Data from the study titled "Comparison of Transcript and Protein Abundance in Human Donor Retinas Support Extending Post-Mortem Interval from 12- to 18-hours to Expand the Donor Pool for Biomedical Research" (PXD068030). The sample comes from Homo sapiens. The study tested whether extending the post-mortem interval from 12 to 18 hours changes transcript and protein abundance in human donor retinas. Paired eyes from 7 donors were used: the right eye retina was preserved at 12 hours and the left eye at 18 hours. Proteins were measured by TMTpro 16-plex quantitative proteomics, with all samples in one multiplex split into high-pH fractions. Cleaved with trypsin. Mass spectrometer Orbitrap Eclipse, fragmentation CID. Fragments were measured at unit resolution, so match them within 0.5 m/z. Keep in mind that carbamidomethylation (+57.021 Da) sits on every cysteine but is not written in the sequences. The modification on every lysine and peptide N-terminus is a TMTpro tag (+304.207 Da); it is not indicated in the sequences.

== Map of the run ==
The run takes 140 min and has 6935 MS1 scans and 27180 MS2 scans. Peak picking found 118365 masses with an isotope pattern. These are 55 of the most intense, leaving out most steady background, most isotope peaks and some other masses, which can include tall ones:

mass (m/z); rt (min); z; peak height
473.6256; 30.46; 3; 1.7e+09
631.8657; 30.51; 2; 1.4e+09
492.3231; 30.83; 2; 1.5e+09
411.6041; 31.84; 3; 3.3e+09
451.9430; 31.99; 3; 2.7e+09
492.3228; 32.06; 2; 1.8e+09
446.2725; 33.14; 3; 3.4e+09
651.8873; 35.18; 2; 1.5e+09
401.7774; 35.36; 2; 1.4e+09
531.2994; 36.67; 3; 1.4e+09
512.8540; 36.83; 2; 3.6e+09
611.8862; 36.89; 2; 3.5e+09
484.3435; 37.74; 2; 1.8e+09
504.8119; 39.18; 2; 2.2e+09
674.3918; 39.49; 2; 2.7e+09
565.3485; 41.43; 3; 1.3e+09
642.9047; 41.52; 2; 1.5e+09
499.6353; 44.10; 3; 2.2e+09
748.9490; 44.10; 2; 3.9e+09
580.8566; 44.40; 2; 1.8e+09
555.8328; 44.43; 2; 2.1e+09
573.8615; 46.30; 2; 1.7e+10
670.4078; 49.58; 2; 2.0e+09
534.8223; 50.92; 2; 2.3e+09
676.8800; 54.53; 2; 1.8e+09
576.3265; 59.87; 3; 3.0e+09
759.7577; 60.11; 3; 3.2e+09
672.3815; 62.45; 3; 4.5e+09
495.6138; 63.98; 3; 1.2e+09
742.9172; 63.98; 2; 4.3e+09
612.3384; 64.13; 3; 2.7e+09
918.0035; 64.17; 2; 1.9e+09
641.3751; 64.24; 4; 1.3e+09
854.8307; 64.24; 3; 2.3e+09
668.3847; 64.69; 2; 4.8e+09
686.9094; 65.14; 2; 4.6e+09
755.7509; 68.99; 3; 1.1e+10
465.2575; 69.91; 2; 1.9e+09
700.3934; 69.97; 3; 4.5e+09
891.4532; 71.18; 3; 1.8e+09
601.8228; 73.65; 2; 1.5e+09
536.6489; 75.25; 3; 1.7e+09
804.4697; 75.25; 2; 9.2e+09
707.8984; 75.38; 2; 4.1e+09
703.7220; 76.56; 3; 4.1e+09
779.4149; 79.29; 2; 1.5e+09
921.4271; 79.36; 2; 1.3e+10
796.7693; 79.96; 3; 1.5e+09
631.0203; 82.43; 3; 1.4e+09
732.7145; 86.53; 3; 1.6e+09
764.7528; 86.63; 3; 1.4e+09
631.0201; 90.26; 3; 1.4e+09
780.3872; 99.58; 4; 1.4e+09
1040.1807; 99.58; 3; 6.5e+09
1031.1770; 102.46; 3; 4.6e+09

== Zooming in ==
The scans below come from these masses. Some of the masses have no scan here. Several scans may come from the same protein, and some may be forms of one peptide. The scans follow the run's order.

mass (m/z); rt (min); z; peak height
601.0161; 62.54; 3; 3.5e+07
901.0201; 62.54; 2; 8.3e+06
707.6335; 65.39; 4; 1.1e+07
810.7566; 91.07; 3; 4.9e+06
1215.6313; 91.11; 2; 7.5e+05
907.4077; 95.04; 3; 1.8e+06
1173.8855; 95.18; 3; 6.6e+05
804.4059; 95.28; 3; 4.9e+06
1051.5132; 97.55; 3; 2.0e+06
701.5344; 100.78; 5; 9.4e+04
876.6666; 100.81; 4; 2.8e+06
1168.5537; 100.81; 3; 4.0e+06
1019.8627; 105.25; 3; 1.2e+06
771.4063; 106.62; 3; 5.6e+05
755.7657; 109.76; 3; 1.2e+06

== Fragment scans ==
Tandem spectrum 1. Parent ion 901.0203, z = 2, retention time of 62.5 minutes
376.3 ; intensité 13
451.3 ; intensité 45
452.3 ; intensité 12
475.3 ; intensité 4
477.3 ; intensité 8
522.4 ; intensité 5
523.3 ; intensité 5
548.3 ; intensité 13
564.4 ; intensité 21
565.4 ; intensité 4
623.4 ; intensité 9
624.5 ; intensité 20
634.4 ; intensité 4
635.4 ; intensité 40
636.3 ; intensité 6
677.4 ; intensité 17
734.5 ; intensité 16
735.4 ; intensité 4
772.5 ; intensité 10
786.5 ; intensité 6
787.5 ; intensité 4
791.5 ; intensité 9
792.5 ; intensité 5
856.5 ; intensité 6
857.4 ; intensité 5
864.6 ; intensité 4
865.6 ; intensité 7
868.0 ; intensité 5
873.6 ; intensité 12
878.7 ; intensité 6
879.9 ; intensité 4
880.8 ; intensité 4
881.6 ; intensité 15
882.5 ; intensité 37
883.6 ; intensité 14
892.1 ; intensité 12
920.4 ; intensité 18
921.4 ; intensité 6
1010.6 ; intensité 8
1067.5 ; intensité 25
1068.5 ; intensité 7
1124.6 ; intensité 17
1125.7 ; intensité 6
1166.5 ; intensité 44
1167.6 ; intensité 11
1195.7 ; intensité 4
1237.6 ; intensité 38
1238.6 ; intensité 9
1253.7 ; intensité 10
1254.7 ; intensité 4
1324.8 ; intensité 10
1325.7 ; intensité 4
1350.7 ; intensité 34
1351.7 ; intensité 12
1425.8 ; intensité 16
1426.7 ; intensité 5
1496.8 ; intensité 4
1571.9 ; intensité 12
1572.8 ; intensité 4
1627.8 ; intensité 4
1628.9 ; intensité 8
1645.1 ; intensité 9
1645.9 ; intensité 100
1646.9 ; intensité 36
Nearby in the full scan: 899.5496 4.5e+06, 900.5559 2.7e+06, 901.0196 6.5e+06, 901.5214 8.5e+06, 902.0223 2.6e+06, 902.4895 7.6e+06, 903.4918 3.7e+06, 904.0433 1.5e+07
Candidate sequences: {"ATAENEFVALK": "98%"}
Peak assignments: 451.3 (y1); 1166.5 (b8); 635.4 (y3); 1237.6 (b9); 1350.7 (b10); 1067.5 (b7); 564.4 (y2); 920.4 (b6); 1124.6 (y7); 677.4 (b4); 1425.8 (y10); 734.5 (y4); 881.6 (y5); 376.3 (b1); 548.3 (b3); 892.1 (parent-18^2); 1351.7 (b10 iso1); 452.3 (y1 iso1); 1167.6 (b8 iso1); 1324.8 (y9); 1253.7 (y8); 1238.6 (b9 iso1); 791.5 (b5); 1010.6 (y6); 477.3 (b2); 1068.5 (b7 iso1); 921.4 (b6 iso1); 1125.7 (y7 iso1); 636.3 (y3 iso1); 1426.7 (y10 iso1); 792.5 (b5 iso1); 735.4 (y4 iso1); 1325.7 (y9 iso1); 565.4 (y2 iso1); 864.6 (y5-17); 1254.7 (y8 iso1)

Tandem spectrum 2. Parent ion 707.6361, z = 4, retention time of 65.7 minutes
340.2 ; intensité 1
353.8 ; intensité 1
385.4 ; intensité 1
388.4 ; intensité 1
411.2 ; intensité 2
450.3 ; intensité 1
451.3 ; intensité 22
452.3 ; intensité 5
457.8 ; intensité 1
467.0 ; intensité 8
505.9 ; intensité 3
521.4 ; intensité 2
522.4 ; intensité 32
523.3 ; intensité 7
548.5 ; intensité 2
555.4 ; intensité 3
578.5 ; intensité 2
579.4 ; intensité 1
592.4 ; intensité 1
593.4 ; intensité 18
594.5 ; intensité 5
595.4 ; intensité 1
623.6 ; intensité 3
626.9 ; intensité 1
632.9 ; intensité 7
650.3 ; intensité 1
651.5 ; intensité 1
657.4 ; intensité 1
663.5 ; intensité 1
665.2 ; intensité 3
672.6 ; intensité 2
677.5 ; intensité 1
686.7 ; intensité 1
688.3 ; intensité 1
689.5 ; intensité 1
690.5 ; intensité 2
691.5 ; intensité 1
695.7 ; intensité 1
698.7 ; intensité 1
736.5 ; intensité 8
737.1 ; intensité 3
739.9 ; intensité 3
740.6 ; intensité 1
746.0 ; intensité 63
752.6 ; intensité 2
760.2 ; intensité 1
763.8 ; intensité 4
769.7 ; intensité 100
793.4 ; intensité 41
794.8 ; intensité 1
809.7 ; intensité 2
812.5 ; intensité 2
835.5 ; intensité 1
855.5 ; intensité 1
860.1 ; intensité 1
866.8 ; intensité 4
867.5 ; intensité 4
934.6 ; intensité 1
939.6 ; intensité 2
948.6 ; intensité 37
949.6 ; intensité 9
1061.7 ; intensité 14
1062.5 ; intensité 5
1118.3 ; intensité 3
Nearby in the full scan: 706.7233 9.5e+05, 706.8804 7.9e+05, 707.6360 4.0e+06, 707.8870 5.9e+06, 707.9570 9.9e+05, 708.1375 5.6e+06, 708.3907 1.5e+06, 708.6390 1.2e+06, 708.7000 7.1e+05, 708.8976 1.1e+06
Candidate sequences: {"VHLDIQVGEHAN[Deamidated]NYPEIAAK": "50%", "VHLDIQVGEHANN[Deamidated]YPEIAAK": "40%"}
Same sequence; the site is what is uncertain.
Peak assignments for the leading candidate: 769.7 (b18^3 or b4); 746.0 (b17^3); 793.4 (b19^3); 948.6 (b14^2); 522.4 (y2); 451.3 (y1); 593.4 (y3); 1061.7 (b16^2); 467.0 (y6^2); 594.5 (y3 iso1); 452.3 (y1 iso1); 1118.3 (b17^2); 555.4 (b7^2); 752.6 (b11^2)

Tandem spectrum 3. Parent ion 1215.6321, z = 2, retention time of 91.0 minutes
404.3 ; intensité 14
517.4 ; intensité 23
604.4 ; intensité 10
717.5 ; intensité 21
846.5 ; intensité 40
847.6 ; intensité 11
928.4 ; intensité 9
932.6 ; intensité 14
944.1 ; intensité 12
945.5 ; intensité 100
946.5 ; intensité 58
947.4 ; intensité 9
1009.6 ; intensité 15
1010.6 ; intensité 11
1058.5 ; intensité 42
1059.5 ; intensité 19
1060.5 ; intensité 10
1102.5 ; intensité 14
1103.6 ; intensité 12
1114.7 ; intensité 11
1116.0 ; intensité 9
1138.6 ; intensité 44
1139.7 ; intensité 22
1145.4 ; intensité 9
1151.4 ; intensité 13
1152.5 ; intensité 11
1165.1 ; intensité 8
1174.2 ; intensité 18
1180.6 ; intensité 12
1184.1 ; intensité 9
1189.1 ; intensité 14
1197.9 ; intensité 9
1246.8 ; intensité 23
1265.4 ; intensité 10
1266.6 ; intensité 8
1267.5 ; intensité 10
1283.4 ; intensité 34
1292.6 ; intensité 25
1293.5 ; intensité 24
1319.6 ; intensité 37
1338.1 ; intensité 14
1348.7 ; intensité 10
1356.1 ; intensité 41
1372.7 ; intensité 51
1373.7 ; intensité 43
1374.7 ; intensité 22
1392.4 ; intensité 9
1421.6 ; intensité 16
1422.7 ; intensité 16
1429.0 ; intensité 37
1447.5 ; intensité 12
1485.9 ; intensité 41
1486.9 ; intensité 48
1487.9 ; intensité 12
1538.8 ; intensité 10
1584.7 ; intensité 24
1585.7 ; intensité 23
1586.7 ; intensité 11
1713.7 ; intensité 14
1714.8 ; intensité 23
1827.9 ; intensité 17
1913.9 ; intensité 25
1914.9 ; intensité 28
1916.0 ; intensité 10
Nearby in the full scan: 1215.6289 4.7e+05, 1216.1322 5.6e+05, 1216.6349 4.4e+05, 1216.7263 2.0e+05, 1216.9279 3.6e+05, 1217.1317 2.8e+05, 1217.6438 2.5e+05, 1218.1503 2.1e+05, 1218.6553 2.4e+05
Candidate sequences: {"VISLEYEAYLPMAENEVR": "99%"}
Peak assignments: 945.5 (y8); 946.5 (y8 iso1); 1372.7 (b9); 1138.6 (b7); 1373.7 (b9 iso1); 1058.5 (y9); 1485.9 (b10); 846.5 (b5); 1914.9 (y16 iso1); 1913.9 (y16); 1292.6 (y11); 1584.7 (y13); 1293.5 (y11 iso1); 517.4 (b2 or y4); 1585.7 (y13 iso1); 1139.7 (b7 iso1); 717.5 (b4); 1059.5 (y9 iso1); 1421.6 (y12); 1422.7 (y12 iso1); 1009.6 (b6); 404.3 (b1); 1713.7 (y14); 1010.6 (b6 iso1); 847.6 (b5 iso1); 604.4 (b3); 928.4 (y8-17)

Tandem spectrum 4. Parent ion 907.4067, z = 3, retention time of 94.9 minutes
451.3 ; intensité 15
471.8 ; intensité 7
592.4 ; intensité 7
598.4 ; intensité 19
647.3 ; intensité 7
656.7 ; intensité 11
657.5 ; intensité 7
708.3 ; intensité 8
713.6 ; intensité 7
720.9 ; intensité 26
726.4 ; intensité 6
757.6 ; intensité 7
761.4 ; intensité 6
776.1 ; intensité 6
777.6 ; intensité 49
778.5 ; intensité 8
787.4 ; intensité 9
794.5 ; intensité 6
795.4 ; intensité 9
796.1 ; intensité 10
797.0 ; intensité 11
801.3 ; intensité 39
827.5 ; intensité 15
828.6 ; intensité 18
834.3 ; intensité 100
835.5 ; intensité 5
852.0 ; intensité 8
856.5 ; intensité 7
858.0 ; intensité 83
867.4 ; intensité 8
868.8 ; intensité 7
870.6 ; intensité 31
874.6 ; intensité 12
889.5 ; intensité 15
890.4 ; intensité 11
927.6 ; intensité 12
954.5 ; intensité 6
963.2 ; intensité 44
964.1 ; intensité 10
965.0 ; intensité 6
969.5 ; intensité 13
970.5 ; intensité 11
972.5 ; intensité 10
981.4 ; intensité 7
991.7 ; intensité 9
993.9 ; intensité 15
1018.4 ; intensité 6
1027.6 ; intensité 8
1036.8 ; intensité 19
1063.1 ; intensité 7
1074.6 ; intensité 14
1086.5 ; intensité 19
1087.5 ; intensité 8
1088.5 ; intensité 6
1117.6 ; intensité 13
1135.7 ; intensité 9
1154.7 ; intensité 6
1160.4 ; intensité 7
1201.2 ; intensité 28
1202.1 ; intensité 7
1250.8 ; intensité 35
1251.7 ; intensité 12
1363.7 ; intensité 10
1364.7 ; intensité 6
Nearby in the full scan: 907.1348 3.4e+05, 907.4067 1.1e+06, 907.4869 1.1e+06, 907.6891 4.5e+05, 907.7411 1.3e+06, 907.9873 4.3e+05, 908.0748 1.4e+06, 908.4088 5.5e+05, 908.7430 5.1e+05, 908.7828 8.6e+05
Candidate sequences: {"TDSSNYNPQELWNAGCQMVAM": "90%"}
Peak assignments: 777.6 (b11^2); 963.2 (b14^2); 1250.8 (b19^2); 870.6 (b12^2); 1201.2 (b18^2); 720.9 (b10^2); 1086.5 (b7); 451.3 (y4); 927.6 (b13^2); 796.1 (y7); 972.5 (b6); 1135.7 (b17^2); 991.7 (b15^2); 1087.5 (b7 iso1); 867.4 (y8); 981.4 (y9)

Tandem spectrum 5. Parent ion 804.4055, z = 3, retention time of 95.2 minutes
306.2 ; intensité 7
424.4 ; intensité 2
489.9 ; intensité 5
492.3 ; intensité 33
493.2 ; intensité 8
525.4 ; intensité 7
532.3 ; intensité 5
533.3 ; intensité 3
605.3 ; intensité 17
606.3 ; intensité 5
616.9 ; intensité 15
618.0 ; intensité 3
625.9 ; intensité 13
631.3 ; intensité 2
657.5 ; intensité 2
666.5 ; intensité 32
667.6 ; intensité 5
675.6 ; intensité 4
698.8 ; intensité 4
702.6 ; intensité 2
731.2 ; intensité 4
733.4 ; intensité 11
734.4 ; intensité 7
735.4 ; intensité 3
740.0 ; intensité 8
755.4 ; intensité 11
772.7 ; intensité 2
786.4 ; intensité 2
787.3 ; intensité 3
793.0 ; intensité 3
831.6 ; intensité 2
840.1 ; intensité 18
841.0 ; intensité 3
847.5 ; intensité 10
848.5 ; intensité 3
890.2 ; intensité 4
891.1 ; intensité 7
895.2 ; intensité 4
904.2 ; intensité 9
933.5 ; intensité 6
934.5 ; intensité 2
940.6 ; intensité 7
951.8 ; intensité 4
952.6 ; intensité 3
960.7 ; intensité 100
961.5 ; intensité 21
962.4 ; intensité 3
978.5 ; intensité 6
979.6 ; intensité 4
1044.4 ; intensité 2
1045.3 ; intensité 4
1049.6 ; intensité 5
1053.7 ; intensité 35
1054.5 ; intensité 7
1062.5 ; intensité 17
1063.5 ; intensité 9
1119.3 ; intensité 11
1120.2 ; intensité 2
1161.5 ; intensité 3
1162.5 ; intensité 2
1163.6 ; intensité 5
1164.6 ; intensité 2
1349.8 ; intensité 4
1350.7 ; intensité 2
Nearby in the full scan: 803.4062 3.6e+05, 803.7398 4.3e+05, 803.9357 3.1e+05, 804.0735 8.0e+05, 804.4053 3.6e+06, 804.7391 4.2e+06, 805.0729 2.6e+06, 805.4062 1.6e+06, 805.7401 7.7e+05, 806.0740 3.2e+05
Candidate sequences: {"SNLDLMANSVEEAQIWMR": "99%"}
Peak assignments: 960.7 (b15^2); 1053.7 (b16^2); 492.3 (y3); 666.5 (b10-18^2); 840.1 (b13^2); 605.3 (y4); 1062.5 (y8); 616.9 (b9-18^2); 625.9 (b9^2); 733.4 (y5); 1119.3 (b17^2); 847.5 (b5); 904.2 (b14^2); 1063.5 (y8 iso1); 493.2 (y3 iso1); 740.0 (b11^2); 306.2 (y2); 978.5 (b6); 933.5 (y7); 1049.6 (b7); 606.3 (y4 iso1); 1163.6 (b8); 1349.8 (b10); 979.6 (b6 iso1); 848.5 (b5 iso1); 1161.5 (y9); 786.4 (y6-18); 1162.5 (y9 iso1); 1350.7 (b10 iso1); 934.5 (y7 iso1); 1164.6 (b8 iso1)

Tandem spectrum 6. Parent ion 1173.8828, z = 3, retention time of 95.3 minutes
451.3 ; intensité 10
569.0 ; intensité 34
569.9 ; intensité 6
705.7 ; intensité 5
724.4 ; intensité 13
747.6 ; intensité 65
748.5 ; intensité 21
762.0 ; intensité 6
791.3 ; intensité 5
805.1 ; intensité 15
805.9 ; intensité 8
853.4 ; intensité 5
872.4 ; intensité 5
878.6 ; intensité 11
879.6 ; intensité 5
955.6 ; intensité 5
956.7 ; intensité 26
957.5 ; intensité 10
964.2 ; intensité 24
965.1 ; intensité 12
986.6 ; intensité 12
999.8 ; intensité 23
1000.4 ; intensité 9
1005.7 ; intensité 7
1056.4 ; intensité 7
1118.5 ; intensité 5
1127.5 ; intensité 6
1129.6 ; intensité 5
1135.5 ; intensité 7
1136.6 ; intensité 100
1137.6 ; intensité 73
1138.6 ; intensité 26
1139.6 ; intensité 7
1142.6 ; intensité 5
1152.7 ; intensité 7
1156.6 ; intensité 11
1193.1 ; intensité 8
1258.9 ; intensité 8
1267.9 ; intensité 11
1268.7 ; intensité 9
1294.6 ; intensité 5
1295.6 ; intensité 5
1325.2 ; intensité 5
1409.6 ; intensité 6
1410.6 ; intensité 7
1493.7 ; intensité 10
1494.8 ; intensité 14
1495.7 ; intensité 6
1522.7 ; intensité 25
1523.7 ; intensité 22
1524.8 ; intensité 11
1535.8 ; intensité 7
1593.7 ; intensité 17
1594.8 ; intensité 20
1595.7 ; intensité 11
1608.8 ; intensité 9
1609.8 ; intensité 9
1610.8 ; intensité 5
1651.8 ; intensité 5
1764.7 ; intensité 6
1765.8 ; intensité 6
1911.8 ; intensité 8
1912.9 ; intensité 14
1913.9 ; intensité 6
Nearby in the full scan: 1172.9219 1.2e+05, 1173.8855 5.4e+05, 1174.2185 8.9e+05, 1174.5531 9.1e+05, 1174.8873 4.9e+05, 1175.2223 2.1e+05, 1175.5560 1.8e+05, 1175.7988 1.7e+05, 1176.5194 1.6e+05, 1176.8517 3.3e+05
Candidate sequences: {"EFYQCDFDIAGNFDPM[Oxidation]IPDAECLK": "99%"}
Peak assignments: 1136.6 (y7); 1137.6 (y7 iso1); 747.6 (y10^2); 569.0 (y7^2); 956.7 (b13^2); 1522.7 (b9); 964.2 (y14^2); 999.8 (y15^2); 1523.7 (b9 iso1); 1594.8 (b10 iso1); 1593.7 (b10); 805.1 (y11^2); 1494.8 (a9); 724.4 (y3); 878.6 (y12^2); 1493.7 (y10); 451.3 (y1); 1608.8 (y11); 1609.8 (y11 iso1); 1911.8 (b13); 1056.4 (y16^2); 762.0 (b9^2); 1765.8 (b12 iso1); 1764.7 (b12); 1409.6 (b8); 1294.6 (b7); 1129.6 (b6-18); 853.4 (y4); 1295.6 (b7 iso1); 872.4 (b4)

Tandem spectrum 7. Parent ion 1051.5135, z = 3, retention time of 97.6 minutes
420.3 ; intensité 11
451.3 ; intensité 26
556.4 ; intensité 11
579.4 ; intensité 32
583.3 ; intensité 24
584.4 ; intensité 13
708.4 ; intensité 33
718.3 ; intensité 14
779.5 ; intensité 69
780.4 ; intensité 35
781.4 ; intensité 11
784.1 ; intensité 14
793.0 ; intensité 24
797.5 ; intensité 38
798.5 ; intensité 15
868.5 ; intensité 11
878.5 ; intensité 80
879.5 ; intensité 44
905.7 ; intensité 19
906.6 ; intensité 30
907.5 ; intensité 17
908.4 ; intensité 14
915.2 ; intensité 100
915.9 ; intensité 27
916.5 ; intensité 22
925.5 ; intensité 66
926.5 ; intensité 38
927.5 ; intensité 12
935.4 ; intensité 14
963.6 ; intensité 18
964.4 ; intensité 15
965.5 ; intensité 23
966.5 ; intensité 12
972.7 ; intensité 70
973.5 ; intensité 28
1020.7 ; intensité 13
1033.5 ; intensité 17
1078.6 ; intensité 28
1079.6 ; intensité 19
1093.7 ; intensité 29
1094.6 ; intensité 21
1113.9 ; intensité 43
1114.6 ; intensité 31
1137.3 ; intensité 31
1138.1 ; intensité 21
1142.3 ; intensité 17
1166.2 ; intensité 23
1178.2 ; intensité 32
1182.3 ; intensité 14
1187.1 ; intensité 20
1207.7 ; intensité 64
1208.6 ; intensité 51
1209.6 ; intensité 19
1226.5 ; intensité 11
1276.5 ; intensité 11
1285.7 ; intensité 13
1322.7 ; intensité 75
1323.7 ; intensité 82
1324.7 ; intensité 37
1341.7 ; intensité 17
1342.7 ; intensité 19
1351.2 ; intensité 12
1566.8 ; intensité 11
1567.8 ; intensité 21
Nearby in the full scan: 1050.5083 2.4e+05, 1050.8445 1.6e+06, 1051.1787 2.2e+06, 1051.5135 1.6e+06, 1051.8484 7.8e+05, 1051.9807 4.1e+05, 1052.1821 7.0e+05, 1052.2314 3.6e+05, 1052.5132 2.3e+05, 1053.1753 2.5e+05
Candidate sequences: {"DEWDIPHICNDNMQTFPPGEK via the M+1 peak": "50%"}
Peak assignments: 972.7 (b13^2); 1207.7 (y8); 1208.6 (y8 iso1); 1078.6 (b15-18^2); 451.3 (y1); 793.0 (b10^2); 1567.8 (y11); 963.6 (b5); 935.4 (a5); 1351.2 (b20^2); 868.5 (y19^3); 1566.8 (b10-18); 420.3 (b1)

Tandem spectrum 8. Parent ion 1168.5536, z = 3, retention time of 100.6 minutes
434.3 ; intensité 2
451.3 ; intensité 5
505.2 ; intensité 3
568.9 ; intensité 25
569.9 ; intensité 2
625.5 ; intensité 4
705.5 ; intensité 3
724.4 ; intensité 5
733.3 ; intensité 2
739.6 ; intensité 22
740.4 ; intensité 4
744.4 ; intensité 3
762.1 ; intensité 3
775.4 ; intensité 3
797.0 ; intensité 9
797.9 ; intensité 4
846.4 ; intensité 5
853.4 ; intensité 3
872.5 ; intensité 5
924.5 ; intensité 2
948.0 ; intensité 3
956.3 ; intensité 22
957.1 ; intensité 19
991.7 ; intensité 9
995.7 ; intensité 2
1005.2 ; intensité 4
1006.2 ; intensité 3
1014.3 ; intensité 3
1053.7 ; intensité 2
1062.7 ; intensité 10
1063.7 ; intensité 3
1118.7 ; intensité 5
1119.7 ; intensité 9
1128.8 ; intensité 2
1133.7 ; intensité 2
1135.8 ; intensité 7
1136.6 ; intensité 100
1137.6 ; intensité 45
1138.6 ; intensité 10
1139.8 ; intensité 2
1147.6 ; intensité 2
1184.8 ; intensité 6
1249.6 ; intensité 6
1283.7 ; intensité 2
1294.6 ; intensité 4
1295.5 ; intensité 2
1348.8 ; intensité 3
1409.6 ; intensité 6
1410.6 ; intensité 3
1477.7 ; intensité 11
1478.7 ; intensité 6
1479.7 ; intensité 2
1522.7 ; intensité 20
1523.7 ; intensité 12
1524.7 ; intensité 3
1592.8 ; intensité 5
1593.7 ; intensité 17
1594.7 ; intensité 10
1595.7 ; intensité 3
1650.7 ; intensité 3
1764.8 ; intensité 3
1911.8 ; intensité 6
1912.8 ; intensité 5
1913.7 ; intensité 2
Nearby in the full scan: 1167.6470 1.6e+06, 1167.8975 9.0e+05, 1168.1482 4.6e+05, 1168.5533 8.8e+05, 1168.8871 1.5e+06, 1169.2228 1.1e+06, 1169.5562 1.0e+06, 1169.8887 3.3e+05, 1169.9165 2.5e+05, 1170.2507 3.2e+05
Relative to scan 6, this peptide measures about 15.99 Da lighter. Shared peaks include that scan's b10, b12, b13, y1, y3, y4, y7 and y7^2. Shifted by that mass, divided by the ion's charge: scan 6's y10 to 1477.7, y10^2 to 739.6, y11 to 1592.8, y11^2 to 797.0, y15^2 to 991.7.
Candidate sequences: {"EFYQCDFDIAGNFDPMIPDAECLK": "99%"}
Peak assignments: 1136.6 (y7); 1137.6 (y7 iso1); 568.9 (y7^2); 956.3 (y14^2 or b13^2); 739.6 (y10^2); 1522.7 (b9); 1593.7 (b10); 1523.7 (b9 iso1); 1477.7 (y10); 1594.7 (b10 iso1); 1062.7 (b15^2); 991.7 (y15^2); 797.0 (y11^2); 1478.7 (y10 iso1); 1911.8 (b13); 1249.6 (y8); 1409.6 (b8); 1912.8 (b13 iso1); 1592.8 (y11); 451.3 (y1); 724.4 (y3); 872.5 (b4); 1294.6 (b7); 625.5 (y8^2); 1764.8 (b12); 744.4 (b3); 853.4 (y4); 1410.6 (b8 iso1); 1650.7 (b11); 1295.5 (b7 iso1); 1147.6 (b6); 924.5 (y5)

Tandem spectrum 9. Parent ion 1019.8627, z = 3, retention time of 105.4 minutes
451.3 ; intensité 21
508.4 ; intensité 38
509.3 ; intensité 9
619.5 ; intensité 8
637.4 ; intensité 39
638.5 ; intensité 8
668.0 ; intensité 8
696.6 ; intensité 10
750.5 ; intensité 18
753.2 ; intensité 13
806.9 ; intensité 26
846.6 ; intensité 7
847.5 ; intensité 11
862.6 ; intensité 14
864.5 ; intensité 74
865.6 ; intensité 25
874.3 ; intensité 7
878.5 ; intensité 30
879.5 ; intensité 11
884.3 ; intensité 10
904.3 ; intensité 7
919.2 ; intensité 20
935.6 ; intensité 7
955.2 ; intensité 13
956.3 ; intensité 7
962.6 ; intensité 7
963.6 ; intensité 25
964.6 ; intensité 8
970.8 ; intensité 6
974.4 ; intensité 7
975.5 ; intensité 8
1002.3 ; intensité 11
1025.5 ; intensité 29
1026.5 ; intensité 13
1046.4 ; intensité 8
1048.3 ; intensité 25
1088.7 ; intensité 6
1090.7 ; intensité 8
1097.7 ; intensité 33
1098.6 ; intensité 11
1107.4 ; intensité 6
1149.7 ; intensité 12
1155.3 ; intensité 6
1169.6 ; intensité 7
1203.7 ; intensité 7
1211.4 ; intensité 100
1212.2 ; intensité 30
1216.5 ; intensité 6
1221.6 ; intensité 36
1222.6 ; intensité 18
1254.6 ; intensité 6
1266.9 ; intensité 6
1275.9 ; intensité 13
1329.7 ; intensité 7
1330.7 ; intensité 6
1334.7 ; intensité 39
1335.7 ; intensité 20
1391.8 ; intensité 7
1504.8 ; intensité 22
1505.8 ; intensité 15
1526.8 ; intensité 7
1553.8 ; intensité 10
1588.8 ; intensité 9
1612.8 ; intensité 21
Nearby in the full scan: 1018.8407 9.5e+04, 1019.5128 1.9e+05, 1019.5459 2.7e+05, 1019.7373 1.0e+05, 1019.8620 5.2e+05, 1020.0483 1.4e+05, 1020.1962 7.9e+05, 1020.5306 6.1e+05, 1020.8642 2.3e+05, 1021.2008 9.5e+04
Candidate sequences: {"SELEDFPVLGIDCEWVNLEGK": "99%"}
Peak assignments: 1211.4 (b18^2); 864.5 (y5); 637.4 (y3); 1334.7 (b9); 508.4 (y2); 1221.6 (b8); 1097.7 (b16^2); 878.5 (b5); 1025.5 (b6); 865.6 (y5 iso1); 1048.3 (b15^2); 963.6 (y6); 1504.8 (b11); 451.3 (y1); 919.2 (y13^2); 1335.7 (b9 iso1); 750.5 (y4); 1222.6 (b8 iso1); 1505.8 (b11 iso1); 862.6 (y12^2); 1275.9 (b19^2); 753.2 (b11^2); 1026.5 (b6 iso1); 955.2 (b14^2); 1149.7 (y7); 879.5 (b5 iso1); 847.5 (y5-17); 696.6 (b10^2); 1553.8 (y10); 509.3 (y2 iso1); 668.0 (b9^2); 1090.7 (y16^2); 619.5 (y3-18); 964.6 (y6 iso1); 638.5 (y3 iso1); 1391.8 (b10); 846.6 (y5-18); 1088.7 (b16-18^2)

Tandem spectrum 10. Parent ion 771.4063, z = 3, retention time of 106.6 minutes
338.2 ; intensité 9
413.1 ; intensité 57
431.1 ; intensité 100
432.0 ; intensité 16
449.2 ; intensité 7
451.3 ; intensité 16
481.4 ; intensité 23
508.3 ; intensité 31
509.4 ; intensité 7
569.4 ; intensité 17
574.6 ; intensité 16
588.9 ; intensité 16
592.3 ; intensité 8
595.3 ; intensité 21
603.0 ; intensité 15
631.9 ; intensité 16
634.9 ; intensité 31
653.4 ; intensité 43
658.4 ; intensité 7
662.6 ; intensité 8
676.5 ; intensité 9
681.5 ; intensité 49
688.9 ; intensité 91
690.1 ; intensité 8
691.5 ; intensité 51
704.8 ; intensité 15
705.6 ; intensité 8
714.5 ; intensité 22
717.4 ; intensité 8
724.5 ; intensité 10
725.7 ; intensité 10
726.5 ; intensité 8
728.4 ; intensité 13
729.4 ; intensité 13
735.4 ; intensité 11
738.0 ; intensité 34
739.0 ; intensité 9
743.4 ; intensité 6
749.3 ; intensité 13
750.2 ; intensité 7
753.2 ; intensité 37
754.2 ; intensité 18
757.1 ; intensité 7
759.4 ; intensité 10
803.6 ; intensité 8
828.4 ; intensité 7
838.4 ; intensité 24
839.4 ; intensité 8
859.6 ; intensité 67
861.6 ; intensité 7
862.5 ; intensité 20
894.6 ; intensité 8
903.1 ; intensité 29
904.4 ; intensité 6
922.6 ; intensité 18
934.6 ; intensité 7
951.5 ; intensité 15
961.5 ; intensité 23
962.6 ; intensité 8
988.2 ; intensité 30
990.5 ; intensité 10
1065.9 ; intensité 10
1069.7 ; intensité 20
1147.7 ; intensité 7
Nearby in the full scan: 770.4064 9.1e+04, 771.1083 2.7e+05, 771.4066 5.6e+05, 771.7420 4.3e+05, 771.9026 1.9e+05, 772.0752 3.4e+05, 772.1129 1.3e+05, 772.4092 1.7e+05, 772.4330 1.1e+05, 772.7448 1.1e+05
Candidate sequences: {"DTDIIVWDVINESGLYR": "90%"}
Peak assignments: 859.6 (b12^2); 681.5 (b9^2); 738.0 (b10^2); 508.3 (y4); 988.2 (b15^2); 903.1 (b13^2); 838.4 (y7); 961.5 (b6); 595.3 (y5); 1069.7 (b16^2); 862.5 (b5); 922.6 (b14-18^2); 451.3 (y3); 631.9 (b8^2); 951.5 (y8); 749.3 (b4); 724.5 (y6); 725.7 (y12^2); 676.5 (y11^2); 338.2 (y2); 839.4 (y7 iso1); 962.6 (b6 iso1); 1147.7 (b7); 509.4 (y4 iso1); 750.2 (b4 iso1)

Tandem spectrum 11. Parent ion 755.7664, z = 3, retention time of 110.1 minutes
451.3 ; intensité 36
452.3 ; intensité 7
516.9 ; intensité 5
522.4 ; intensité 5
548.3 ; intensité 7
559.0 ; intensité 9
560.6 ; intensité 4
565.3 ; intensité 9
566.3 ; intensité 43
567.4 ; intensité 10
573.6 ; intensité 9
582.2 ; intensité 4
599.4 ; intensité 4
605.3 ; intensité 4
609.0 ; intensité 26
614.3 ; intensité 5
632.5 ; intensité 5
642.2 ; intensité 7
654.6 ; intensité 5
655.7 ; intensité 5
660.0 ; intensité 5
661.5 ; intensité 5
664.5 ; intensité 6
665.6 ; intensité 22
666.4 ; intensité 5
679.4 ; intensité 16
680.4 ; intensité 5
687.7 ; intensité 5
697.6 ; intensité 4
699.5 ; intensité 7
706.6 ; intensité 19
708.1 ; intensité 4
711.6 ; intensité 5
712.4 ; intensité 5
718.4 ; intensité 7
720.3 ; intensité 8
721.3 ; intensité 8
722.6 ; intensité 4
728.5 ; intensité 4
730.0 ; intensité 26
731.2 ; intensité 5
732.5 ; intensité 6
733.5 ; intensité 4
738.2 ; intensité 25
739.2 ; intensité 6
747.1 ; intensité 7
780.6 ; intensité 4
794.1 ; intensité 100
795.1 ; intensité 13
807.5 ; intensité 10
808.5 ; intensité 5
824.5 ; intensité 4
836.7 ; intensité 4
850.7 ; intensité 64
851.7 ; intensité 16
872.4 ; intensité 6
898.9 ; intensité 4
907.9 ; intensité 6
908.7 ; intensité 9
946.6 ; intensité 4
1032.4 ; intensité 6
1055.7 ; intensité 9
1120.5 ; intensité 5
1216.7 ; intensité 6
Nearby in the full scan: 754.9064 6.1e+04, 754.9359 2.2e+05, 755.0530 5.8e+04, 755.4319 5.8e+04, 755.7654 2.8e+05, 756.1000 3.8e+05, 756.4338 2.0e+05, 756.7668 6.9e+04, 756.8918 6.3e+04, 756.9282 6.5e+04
Candidate sequences: {"ELQDLELALEGALDK": "99%"}
Peak assignments: 794.1 (b12^2); 850.7 (b13^2); 566.3 (y2); 451.3 (y1); 609.0 (b8^2); 730.0 (b10^2); 738.2 (y11^2); 665.6 (b9^2); 679.4 (y3); 807.5 (y5); 567.4 (y2 iso1); 573.6 (b7^2); 548.3 (y2-18); 452.3 (y1 iso1); 1032.4 (b6); 1216.7 (b8); 732.5 (y4-18); 680.4 (y3 iso1); 808.5 (y5 iso1); 1120.5 (y8)

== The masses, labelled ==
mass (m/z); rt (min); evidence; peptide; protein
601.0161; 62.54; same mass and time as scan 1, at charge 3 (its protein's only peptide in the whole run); ATAENEFVALK; KRT83 (or a close relative), a contaminant (rests on one peptide)
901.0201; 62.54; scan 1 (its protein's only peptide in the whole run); ATAENEFVALK; KRT83 (or a close relative), a contaminant (rests on one peptide)
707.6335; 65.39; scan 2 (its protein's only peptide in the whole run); VHLDIQVGEHAN[Deamidated]NYPEIAAK (site uncertain); TMED4 (rests on one peptide)
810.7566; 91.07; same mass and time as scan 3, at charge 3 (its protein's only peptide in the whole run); VISLEYEAYLPMAENEVR; MOCS2 (rests on one peptide)
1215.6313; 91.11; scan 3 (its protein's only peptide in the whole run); VISLEYEAYLPMAENEVR; MOCS2 (rests on one peptide)
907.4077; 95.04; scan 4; TDSSNYNPQELWNAGCQMVAM; PLCD4
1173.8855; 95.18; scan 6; EFYQCDFDIAGNFDPM[Oxidation]IPDAECLK; HARS1
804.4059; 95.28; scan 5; SNLDLMANSVEEAQIWMR; PLCD4
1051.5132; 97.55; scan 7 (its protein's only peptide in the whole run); DEWDIPHICNDNMQTFPPGEK via the M+1 peak (only a guess); GSDMA, if the peptide is right (rests on one peptide)
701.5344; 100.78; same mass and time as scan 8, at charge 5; EFYQCDFDIAGNFDPMIPDAECLK; HARS1
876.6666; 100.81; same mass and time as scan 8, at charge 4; EFYQCDFDIAGNFDPMIPDAECLK; HARS1
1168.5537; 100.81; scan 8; EFYQCDFDIAGNFDPMIPDAECLK; HARS1
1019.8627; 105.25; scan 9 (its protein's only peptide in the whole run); SELEDFPVLGIDCEWVNLEGK; EXD2 (rests on one peptide)
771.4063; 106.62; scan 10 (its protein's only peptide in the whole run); DTDIIVWDVINESGLYR; WDR3 (rests on one peptide)
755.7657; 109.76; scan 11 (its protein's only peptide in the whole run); ELQDLELALEGALDK; GSDMA (rests on one peptide)

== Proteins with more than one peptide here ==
- Scans 4 and 5: 2 peptides of 1-phosphatidylinositol 4,5-bisphosphate phosphodiesterase delta-4 (PLCD4, Q9BRC7). These scans cover residues 100-117 and 557-577 of its 762 residues.